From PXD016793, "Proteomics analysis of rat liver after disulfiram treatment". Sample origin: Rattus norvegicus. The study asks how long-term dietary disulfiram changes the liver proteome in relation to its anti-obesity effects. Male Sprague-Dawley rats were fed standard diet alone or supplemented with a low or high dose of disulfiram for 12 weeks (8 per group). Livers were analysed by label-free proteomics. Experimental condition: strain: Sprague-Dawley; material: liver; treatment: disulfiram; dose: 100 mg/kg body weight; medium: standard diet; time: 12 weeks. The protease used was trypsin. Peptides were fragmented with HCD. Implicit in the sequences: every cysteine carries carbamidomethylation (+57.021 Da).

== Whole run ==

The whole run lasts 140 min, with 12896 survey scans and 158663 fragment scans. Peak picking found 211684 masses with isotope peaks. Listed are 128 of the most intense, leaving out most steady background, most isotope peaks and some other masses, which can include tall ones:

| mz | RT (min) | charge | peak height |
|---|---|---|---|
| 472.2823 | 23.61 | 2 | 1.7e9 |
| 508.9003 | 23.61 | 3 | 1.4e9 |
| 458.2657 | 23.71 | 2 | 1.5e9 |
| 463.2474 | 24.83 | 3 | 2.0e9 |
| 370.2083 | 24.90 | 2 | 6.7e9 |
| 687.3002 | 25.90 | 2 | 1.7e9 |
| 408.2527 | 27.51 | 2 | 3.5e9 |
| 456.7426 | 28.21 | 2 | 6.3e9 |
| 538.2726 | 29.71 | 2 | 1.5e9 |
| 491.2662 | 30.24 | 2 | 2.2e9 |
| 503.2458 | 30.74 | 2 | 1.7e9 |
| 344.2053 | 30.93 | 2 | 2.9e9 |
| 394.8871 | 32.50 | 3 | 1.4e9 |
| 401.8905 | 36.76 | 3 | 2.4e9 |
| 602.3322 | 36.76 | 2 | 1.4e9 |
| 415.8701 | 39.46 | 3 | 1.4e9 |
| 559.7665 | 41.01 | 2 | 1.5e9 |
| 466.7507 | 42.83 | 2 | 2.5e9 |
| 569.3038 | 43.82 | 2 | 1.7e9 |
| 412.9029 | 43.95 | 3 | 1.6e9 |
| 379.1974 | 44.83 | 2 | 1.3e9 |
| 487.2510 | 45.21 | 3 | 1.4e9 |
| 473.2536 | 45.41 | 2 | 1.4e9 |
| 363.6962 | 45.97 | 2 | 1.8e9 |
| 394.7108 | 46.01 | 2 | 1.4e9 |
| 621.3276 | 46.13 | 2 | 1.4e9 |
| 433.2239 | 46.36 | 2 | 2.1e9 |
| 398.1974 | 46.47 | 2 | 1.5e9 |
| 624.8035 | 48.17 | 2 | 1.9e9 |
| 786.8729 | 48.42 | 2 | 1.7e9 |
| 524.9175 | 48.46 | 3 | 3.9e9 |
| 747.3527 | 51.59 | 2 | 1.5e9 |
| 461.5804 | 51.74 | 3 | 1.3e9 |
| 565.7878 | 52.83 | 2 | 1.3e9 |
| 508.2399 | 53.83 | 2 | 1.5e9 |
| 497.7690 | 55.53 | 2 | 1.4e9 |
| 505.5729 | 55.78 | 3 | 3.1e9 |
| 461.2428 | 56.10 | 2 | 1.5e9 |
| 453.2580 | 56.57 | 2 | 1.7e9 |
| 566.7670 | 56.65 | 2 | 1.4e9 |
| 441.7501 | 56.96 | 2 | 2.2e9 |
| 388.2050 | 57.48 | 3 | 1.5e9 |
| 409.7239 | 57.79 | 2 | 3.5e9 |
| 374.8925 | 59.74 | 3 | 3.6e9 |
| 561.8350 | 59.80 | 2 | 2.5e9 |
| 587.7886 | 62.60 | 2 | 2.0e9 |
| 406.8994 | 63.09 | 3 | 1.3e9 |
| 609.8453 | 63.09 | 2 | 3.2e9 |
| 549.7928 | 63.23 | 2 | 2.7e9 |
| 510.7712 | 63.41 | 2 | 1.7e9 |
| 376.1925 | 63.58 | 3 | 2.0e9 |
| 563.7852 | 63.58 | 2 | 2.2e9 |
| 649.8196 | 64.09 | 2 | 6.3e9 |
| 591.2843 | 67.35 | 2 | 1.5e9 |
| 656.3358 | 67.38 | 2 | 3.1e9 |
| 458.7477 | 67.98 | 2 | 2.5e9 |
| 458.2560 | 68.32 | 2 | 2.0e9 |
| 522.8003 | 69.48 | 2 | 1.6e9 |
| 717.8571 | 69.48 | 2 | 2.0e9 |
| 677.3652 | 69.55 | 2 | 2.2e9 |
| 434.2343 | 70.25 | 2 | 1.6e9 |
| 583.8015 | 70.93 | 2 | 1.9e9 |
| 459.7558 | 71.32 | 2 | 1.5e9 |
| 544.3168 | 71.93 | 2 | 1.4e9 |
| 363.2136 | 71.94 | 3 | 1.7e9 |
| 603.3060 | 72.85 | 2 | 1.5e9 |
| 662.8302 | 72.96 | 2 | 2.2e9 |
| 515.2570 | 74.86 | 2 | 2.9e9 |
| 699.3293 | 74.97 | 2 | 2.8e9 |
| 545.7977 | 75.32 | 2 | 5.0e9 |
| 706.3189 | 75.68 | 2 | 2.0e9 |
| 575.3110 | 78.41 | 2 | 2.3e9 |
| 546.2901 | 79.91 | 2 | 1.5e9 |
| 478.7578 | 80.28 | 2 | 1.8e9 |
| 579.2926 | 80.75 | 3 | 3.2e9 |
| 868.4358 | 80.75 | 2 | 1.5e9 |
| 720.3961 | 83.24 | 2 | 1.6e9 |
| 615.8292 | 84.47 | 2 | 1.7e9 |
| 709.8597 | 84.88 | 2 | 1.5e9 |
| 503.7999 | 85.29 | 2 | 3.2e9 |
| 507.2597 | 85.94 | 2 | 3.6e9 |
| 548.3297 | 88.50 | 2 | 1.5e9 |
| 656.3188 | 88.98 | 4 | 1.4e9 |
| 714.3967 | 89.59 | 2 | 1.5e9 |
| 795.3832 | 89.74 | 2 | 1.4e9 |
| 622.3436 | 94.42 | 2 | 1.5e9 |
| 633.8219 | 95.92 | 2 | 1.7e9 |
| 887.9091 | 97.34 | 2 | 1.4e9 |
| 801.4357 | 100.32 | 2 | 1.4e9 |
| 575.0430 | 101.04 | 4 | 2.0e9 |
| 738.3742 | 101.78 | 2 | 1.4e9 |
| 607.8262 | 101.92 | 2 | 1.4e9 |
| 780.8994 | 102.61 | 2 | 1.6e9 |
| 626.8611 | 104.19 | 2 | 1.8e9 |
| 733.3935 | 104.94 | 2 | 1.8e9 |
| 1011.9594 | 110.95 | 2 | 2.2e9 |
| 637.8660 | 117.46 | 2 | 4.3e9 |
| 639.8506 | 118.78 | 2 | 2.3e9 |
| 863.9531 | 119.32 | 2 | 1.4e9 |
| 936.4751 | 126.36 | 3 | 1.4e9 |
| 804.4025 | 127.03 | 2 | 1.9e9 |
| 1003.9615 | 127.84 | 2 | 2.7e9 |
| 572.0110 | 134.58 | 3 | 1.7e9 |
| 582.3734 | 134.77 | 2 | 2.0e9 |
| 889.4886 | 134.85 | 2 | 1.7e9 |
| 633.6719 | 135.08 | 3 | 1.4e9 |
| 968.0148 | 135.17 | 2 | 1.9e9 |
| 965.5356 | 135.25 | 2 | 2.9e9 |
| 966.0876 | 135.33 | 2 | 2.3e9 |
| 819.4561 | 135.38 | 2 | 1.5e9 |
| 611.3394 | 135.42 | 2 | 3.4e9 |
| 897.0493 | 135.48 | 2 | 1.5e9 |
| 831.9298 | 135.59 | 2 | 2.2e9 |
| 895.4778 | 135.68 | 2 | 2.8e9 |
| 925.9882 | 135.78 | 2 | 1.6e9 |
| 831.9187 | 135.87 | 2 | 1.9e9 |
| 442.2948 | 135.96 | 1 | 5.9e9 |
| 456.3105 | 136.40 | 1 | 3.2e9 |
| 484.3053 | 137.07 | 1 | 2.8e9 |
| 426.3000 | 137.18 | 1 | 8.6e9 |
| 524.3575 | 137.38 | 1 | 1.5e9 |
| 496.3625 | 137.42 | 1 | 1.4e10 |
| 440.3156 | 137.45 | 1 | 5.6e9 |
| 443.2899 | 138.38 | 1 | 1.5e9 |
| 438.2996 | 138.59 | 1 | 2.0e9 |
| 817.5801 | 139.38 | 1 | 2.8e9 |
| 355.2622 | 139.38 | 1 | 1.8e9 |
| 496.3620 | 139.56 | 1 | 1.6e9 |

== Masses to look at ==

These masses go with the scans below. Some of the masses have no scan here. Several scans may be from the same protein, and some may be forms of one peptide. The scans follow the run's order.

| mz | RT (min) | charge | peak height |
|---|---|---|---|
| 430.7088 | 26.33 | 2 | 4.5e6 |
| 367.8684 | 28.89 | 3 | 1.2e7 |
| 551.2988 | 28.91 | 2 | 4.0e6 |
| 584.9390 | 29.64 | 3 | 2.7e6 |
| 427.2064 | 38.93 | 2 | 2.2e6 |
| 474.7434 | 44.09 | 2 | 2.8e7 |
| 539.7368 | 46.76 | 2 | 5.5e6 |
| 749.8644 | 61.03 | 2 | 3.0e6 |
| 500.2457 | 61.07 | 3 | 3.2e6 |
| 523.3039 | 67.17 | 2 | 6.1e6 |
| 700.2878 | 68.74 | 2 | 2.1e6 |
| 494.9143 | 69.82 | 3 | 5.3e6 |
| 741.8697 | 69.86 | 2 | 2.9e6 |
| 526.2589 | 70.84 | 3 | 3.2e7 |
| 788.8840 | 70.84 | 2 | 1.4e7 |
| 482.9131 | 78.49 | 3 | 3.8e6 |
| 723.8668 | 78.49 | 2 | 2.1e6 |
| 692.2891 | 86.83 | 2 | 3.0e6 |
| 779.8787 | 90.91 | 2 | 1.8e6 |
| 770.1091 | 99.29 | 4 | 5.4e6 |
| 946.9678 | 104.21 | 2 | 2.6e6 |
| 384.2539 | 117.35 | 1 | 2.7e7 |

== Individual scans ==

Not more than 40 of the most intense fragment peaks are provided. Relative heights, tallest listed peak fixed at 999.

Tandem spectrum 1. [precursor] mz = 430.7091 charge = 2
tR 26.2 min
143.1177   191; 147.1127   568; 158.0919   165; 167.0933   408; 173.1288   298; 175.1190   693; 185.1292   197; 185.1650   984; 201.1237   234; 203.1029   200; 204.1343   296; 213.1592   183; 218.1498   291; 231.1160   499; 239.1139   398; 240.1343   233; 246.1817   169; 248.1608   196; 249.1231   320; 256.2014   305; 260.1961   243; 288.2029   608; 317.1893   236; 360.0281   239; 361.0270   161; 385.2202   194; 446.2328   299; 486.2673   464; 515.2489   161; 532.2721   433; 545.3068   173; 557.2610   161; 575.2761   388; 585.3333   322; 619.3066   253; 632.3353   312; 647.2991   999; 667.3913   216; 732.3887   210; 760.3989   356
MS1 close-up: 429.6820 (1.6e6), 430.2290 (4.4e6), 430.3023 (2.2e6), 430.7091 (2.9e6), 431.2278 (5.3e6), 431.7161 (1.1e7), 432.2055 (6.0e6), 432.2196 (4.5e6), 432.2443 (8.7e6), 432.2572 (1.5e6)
Best match: EGVEEAAR [90%]
Explained peaks: {"175.1190": "y1", "317.1893": "y3", "446.2328": "y4", "575.2761": "y5", "158.0919": "y1-NH3", "557.2610": "y5-H2O"}

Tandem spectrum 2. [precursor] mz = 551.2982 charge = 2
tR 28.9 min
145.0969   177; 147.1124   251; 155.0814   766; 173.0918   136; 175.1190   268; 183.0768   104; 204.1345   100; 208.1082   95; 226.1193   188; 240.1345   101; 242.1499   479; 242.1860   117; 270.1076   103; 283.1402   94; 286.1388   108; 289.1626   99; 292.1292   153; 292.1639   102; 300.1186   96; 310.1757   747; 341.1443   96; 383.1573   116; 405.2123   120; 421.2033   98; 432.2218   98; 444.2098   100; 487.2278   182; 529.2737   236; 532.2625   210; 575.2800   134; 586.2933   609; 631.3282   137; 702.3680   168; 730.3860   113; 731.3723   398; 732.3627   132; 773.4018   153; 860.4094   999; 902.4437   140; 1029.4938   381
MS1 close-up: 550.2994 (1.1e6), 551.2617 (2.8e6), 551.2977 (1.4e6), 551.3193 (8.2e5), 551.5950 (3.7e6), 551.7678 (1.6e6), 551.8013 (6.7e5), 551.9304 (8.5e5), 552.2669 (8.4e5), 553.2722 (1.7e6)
Best match: IKEGVEEAAR [90%]
Explained peaks: {"175.1190": "y1", "575.2800": "y5", "731.3723": "y7", "860.4094": "y8", "242.1860": "b2", "286.1388": "internal EGV"}

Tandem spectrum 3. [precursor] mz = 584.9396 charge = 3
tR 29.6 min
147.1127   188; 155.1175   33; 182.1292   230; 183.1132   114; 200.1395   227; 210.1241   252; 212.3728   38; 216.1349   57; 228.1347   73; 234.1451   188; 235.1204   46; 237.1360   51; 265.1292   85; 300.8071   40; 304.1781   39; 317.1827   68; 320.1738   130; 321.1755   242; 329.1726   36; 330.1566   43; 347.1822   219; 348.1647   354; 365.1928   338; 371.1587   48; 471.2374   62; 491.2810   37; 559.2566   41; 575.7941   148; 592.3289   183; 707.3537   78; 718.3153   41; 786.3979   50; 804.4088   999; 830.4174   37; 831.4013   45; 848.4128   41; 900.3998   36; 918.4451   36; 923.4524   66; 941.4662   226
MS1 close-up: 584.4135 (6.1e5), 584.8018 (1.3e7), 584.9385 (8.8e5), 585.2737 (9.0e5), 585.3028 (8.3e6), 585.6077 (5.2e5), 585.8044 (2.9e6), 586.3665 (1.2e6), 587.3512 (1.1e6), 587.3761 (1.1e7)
Best match: unknown
Some peaks fit a peptide that may have been co-isolated: QVHPDTGISSK (2+, m/z 584.80): y1 147.1127, b2 228.1347, y2 234.1451, y3 321.1755, b3 365.1928, y5 491.2810, y6 592.3289, y7 707.3537, y8 804.4088, y9 941.4662

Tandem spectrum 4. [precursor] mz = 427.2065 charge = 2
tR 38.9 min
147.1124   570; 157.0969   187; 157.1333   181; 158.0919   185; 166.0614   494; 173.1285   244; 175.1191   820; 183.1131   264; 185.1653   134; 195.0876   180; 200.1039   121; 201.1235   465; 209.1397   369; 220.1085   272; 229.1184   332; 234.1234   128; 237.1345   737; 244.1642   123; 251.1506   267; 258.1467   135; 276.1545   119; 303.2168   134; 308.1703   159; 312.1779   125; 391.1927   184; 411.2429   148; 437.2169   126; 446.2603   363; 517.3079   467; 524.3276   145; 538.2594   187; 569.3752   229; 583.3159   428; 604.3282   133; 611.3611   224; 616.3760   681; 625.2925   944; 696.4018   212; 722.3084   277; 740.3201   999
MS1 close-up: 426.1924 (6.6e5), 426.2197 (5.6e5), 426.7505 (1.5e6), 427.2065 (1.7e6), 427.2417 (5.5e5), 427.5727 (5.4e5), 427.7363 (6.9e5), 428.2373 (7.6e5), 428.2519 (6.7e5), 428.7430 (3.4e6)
Best match: IDSFSER [98%]
Explained peaks: {"175.1191": "y1", "391.1927": "y3", "538.2594": "y4", "625.2925": "y5", "740.3201": "y6", "229.1184": "b2", "158.0919": "y1-NH3", "722.3084": "y6-H2O", "201.1235": "a2"}

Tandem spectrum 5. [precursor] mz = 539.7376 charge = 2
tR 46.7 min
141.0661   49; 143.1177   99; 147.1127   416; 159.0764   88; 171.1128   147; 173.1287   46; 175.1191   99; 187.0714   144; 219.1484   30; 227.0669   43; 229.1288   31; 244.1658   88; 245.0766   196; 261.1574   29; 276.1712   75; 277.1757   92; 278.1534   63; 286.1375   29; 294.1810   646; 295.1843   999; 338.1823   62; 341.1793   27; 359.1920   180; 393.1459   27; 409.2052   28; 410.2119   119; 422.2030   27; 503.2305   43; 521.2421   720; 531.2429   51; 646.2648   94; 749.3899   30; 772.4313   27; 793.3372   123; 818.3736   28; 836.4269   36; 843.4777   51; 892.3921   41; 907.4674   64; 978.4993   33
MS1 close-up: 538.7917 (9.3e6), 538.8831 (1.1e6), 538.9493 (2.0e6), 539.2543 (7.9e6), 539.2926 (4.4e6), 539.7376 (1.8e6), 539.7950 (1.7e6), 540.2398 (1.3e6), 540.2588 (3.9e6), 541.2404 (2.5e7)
Best match: GEVFDGDPDK [99%]
Explained peaks: {"147.1127": "y1", "359.1920": "y3", "531.2429": "y5", "646.2648": "y6", "793.3372": "y7", "892.3921": "y8", "187.0714": "b2", "286.1375": "b3", "341.1793": "y3-H2O", "159.0764": "a2"}

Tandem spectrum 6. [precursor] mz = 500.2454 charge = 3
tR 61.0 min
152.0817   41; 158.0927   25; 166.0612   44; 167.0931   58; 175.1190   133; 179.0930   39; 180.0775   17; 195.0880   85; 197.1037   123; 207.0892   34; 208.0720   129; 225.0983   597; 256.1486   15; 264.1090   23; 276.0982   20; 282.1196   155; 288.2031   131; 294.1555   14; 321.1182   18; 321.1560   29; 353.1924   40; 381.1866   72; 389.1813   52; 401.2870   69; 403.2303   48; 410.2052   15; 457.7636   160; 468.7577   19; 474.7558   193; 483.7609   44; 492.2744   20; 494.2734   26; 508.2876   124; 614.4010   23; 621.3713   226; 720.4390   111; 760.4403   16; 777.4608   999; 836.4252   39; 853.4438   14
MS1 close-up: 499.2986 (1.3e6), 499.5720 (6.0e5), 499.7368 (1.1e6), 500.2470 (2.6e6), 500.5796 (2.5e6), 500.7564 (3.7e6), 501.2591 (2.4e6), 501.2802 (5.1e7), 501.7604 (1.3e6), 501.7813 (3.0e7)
Best match: M[Oxidation]KYDESDNVLIR [90%]
Explained peaks: {"175.1190": "y1", "288.2031": "y2", "401.2870": "y3", "614.4010": "y5", "158.0927": "y1-NH3"}

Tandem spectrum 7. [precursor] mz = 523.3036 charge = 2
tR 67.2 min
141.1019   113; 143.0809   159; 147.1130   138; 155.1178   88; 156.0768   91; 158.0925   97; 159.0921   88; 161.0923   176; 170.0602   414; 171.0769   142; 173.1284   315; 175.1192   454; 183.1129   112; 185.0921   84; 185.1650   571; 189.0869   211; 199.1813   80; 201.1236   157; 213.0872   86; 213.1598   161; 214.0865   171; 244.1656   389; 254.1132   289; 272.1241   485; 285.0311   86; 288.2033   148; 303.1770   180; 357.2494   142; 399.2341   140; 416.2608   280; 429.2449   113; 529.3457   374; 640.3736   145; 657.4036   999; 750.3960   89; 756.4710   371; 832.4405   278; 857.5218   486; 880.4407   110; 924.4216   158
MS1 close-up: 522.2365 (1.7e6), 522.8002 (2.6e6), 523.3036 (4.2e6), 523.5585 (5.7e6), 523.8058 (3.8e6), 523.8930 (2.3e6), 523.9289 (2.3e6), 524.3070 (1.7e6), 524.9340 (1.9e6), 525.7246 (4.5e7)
Best match: STTVQLLQR [99%]
Explained peaks: {"175.1192": "y1", "303.1770": "y2", "416.2608": "y3", "529.3457": "y4", "657.4036": "y5", "756.4710": "y6", "857.5218": "y7", "189.0869": "b2", "158.0925": "y1-NH3", "399.2341": "y3-NH3", "640.3736": "y5-NH3", "171.0769": "b2-H2O", "272.1241": "b3-H2O", "161.0923": "a2", "173.1284": "internal TV-CO", "183.1129": "internal TV-H2O", "201.1236": "internal TV"}

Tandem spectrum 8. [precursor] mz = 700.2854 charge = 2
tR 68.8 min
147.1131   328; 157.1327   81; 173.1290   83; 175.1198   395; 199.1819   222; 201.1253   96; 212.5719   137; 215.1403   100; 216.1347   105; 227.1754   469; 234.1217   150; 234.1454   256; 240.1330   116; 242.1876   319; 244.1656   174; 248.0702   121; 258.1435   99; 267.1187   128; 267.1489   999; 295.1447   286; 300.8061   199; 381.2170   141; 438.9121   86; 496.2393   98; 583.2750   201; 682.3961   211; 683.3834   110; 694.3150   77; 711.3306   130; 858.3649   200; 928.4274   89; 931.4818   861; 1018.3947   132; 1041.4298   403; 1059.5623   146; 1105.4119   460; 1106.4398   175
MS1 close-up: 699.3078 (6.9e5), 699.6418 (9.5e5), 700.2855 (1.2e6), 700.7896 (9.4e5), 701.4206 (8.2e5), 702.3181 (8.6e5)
Best match: FFSCM[Oxidation]QSDFSK [99%]
Explained peaks: {"147.1131": "y1", "234.1454": "y2", "381.2170": "y3", "496.2393": "y4", "583.2750": "y5", "711.3306": "y6", "858.3649": "y7", "1018.3947": "y8", "295.1447": "b2", "216.1347": "y2-H2O", "694.3150": "y6-NH3", "1041.4298": "y9-CH4SO", "267.1489": "a2", "248.0702": "internal SC"}

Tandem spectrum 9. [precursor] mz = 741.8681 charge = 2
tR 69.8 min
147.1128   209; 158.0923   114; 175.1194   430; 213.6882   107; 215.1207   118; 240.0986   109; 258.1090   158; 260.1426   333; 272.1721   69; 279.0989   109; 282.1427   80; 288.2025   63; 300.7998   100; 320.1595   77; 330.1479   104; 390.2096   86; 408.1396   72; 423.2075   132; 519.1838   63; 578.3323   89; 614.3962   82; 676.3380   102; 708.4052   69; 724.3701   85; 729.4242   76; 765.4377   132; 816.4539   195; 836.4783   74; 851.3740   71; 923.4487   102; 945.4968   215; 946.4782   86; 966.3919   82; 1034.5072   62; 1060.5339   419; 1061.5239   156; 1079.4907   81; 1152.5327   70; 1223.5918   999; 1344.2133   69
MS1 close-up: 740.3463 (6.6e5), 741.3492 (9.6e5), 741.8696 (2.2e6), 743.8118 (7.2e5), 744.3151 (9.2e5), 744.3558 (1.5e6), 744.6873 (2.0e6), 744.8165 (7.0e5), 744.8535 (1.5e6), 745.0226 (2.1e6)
Compared with scan 6, the neutral mass is about 15.99 Da lighter. The peaks in common include that scan's y1, y2 and y5.
Best match: MKYDESDNVLIR [99%]
Explained peaks: {"175.1194": "y1", "288.2025": "y2", "614.3962": "y5", "729.4242": "y6", "816.4539": "y7", "945.4968": "y8", "1060.5339": "y9", "1223.5918": "y10", "676.3380": "y11++", "260.1426": "b2", "423.2075": "b3", "158.0923": "y1-NH3", "279.0989": "internal YD", "408.1396": "internal YDE"}

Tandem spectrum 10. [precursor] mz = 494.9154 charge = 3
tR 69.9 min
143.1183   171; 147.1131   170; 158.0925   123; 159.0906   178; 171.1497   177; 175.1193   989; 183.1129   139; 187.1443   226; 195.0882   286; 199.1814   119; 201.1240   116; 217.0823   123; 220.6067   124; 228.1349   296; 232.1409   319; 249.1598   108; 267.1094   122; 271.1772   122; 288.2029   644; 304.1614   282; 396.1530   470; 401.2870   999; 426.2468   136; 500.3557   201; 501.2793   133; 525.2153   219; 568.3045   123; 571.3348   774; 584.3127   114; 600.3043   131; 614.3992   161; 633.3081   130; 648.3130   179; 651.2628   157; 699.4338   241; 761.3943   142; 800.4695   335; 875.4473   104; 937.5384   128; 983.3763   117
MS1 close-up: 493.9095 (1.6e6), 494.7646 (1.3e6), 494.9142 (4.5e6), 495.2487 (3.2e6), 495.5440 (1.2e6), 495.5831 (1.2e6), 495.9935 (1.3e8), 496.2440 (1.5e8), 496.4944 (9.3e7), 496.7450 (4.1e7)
Same neutral mass as scan 9, in a different charge state and at about the same time. Shared peaks include that scan's y1, y2 and y5.
Best match: MKYDESDNVLIR [90%]
Explained peaks: {"175.1193": "y1", "288.2029": "y2", "401.2870": "y3", "500.3557": "y4", "614.3992": "y5", "983.3763": "b8", "158.0925": "y1-NH3", "271.1772": "y2-NH3"}

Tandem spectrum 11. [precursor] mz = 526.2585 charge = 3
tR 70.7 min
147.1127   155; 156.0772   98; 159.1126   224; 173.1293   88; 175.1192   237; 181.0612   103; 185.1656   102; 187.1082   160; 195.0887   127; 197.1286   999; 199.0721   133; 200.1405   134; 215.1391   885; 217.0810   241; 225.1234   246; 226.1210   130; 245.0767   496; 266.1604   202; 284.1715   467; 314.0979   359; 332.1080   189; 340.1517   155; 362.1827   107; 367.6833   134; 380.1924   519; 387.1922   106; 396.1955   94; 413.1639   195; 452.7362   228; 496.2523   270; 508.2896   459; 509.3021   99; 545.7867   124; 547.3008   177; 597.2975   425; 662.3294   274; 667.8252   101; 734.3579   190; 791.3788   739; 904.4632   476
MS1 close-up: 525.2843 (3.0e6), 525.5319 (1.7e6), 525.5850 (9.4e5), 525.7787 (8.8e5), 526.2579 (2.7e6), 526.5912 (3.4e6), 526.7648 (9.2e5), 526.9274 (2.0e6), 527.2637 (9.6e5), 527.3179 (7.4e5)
Best match: EIDESVLGHTGTYR [99%]
Explained peaks: {"175.1192": "y1", "496.2523": "y4", "597.2975": "y5", "734.3579": "y6", "367.6833": "y6++", "791.3788": "y7", "396.1955": "y7++", "904.4632": "y8", "452.7362": "y8++", "545.7867": "y10++", "667.8252": "y12++", "387.1922": "y7-H2O++", "225.1234": "b2-H2O", "340.1517": "b3-H2O", "215.1391": "a2", "159.1126": "internal SV-CO", "187.1082": "internal SV", "195.0887": "internal GH", "199.0721": "internal ES-H2O", "217.0810": "internal ES", "245.0767": "internal DE", "314.0979": "internal DES-H2O", "332.1080": "internal DES"}

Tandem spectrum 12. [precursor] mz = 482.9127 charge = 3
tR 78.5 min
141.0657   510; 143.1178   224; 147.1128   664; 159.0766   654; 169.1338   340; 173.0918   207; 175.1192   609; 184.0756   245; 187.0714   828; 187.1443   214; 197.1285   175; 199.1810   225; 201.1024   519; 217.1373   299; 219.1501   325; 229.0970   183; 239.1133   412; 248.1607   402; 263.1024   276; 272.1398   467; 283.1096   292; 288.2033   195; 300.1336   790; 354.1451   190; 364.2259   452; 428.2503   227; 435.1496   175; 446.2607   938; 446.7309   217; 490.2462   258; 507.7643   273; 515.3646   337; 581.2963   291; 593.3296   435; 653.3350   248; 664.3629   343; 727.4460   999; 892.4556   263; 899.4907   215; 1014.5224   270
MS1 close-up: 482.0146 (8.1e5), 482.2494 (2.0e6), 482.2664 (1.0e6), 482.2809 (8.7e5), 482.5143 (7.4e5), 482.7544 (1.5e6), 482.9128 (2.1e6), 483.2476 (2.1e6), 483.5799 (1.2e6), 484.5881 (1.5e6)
Against scan 5, this peptide measures about 368.26 Da heavier. The peaks in common include that scan's b2. Shifted by that mass: that scan's y1 to 515.3646 (y4 here), y3 to 727.4460 (y6 here), y5 to 899.4907 (y8 here), y6 to 1014.5224 (y9 here).
Best match: GEVFDGDPDKVLR [99%]
Explained peaks: {"175.1192": "y1", "288.2033": "y2", "515.3646": "y4", "727.4460": "y6", "364.2259": "y6++", "899.4907": "y8", "1014.5224": "y9", "507.7643": "y9++", "581.2963": "y10++", "187.0714": "b2", "159.0766": "a2", "435.1496": "internal FDGD"}

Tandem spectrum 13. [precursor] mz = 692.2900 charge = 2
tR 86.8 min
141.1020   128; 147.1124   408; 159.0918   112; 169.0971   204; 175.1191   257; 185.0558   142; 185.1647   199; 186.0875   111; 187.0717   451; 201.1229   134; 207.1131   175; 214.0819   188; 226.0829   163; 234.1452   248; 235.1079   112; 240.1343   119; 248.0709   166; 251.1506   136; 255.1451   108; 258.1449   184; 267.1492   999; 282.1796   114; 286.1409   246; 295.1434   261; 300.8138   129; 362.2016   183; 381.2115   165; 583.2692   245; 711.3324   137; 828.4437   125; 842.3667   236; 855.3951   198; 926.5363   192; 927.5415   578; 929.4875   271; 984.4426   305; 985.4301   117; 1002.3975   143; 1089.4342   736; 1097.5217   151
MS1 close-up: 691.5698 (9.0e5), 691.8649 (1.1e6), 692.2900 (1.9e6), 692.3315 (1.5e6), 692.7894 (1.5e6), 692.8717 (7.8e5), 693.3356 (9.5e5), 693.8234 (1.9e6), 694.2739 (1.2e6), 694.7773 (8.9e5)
Against scan 8, the neutral mass is about 15.99 Da lighter. The peaks in common include that scan's b2, y1, y2, y3, y5 and y6. Shifted by that mass: scan 8's y7 to 842.3667, y8 to 1002.3975.
Best match: FFSCMQSDFSK [99%]
Explained peaks: {"147.1124": "y1", "234.1452": "y2", "381.2115": "y3", "583.2692": "y5", "711.3324": "y6", "842.3667": "y7", "1002.3975": "y8", "1089.4342": "y9", "295.1434": "b2", "267.1492": "a2"}

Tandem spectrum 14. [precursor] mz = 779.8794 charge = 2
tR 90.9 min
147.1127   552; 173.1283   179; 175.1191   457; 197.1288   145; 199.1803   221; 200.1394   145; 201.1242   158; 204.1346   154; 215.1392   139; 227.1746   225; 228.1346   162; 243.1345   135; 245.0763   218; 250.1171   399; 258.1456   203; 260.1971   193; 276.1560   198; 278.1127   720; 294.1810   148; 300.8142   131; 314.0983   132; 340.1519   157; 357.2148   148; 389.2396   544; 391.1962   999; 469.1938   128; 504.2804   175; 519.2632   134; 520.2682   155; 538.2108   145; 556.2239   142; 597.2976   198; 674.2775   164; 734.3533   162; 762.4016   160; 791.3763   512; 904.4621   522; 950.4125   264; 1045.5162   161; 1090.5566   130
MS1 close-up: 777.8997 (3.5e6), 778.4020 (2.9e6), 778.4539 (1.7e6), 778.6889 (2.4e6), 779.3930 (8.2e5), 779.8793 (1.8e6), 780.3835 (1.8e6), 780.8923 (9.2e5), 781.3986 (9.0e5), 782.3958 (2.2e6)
Against scan 11, the neutral mass is about 18.01 Da lighter. The peaks in common include scan 11's y1, y5, y6, y7 and y8.
Best match: EID[Dehydrated]ESVLGHTGTYR [70%]; or EIDE[Dehydrated]SVLGHTGTYR [15%]
These differ only in where the modification sits.
Explained peaks for the first candidate: {"175.1191": "y1", "597.2976": "y5", "734.3533": "y6", "791.3763": "y7", "904.4621": "y8", "1090.5566": "y10", "243.1345": "b2", "340.1519": "b3", "469.1938": "b4", "556.2239": "b5", "538.2108": "b5-H2O", "215.1392": "a2", "314.0983": "internal D[Dehydrated]ES", "357.2148": "internal SVLG"}

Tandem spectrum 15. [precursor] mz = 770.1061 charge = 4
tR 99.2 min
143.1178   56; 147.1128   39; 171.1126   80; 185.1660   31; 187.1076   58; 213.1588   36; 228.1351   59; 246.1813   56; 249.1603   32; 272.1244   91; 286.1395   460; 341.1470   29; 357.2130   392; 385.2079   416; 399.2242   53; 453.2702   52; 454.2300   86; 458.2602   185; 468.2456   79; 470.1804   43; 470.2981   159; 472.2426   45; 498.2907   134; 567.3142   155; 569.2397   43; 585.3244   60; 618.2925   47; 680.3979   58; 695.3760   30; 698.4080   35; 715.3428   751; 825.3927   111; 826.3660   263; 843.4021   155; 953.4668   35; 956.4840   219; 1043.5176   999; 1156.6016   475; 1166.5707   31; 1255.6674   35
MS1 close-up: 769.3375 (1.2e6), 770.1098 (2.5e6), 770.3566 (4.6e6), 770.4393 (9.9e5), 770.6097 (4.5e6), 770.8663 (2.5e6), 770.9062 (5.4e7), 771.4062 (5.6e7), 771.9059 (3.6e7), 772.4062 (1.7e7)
Best match: VAGLEPQDLVEAHGTFYTSHCVNTSCGK [45%]
Explained peaks: {"147.1128": "y1", "171.1126": "b2", "228.1351": "b3", "567.3142": "b6", "695.3760": "b7", "187.1076": "y2-NH3", "143.1178": "a2"}
Likely interfering peptide: LGDVISIQPCPDVK (2+, m/z 770.91): y2 246.1813, b3 286.1395, b4 385.2079, y4 458.2602, b5 498.2907, b6 585.3244, y5 618.2925, b7 698.4080, y6 715.3428, y7 843.4021, y8 956.4840, y9 1043.5176, y10 1156.6016, y11 1255.6674

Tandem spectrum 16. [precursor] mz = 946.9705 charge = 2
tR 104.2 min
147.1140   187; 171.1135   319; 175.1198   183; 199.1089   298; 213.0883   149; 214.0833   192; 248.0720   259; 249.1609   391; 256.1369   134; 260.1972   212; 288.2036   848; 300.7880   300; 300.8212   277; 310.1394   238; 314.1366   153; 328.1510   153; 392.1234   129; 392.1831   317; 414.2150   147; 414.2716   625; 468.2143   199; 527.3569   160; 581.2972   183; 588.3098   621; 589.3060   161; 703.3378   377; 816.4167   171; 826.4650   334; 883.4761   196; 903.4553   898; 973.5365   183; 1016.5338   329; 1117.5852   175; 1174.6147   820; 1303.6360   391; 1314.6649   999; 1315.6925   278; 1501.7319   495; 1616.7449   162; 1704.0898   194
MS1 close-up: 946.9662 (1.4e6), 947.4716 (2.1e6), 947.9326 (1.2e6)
Best match: LYDPTEGTISIDGQDIR [99%]
Explained peaks: {"175.1198": "y1", "288.2036": "y2", "588.3098": "y5", "703.3378": "y6", "816.4167": "y7", "903.4553": "y8", "1016.5338": "y9", "1117.5852": "y10", "1174.6147": "y11", "1303.6360": "y12", "1501.7319": "y14", "1616.7449": "y15", "392.1831": "b3", "249.1609": "a2", "171.1135": "internal PT-CO", "199.1089": "internal PT", "213.0883": "internal DP", "310.1394": "internal PTE-H2O", "314.1366": "internal DPT", "328.1510": "internal PTE"}

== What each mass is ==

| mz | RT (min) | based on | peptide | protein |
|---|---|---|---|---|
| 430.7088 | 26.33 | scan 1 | EGVEEAAR | Timm44 |
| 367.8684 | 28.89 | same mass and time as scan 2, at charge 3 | IKEGVEEAAR | Timm44 |
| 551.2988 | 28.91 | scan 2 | IKEGVEEAAR | Timm44 |
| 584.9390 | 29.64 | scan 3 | unknown | - |
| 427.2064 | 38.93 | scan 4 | IDSFSER | Abcb4 |
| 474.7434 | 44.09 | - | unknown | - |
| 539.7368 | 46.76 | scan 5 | GEVFDGDPDK | Timm44 |
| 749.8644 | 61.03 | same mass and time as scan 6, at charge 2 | M[Oxidation]KYDESDNVLIR | Timm44 |
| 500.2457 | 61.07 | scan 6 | M[Oxidation]KYDESDNVLIR | Timm44 |
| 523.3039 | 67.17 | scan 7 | STTVQLLQR | Abcb4 (or a close relative) |
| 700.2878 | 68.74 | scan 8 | FFSCM[Oxidation]QSDFSK | Sirt2 |
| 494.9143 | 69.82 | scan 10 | MKYDESDNVLIR | Timm44 |
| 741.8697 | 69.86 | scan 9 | MKYDESDNVLIR | Timm44 |
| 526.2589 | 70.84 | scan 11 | EIDESVLGHTGTYR | Timm44 |
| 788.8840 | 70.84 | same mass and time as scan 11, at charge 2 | EIDESVLGHTGTYR | Timm44 |
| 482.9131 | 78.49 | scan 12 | GEVFDGDPDKVLR | Timm44 |
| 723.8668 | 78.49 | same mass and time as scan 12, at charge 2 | GEVFDGDPDKVLR | Timm44 |
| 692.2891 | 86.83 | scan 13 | FFSCMQSDFSK | Sirt2 |
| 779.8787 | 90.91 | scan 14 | EID[Dehydrated]ESVLGHTGTYR (site uncertain) | Timm44 |
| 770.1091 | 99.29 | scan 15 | VAGLEPQDLVEAHGTFYTSHCVNTSCGK (only a guess) | Sirt2, if the peptide is right |
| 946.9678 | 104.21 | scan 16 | LYDPTEGTISIDGQDIR | Abcb4 |
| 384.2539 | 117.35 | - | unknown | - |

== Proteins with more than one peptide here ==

- Scans 1, 2, 5, 6, 9, 10, 11, 12 and 14: 6 peptides of Mitochondrial import inner membrane translocase subunit TIM44 (Timm44, O35094). These scans cover residues 146-155, 190-203, 264-275 and 407-419 of its 453 residues.
- Scans 4, 7 and 16: 3 peptides of Phosphatidylcholine translocator ABCB4 (Abcb4, Q08201). These scans cover residues 374-380 and 433-458 of its 1278 residues. 1 of the peptides could also come from a close relative.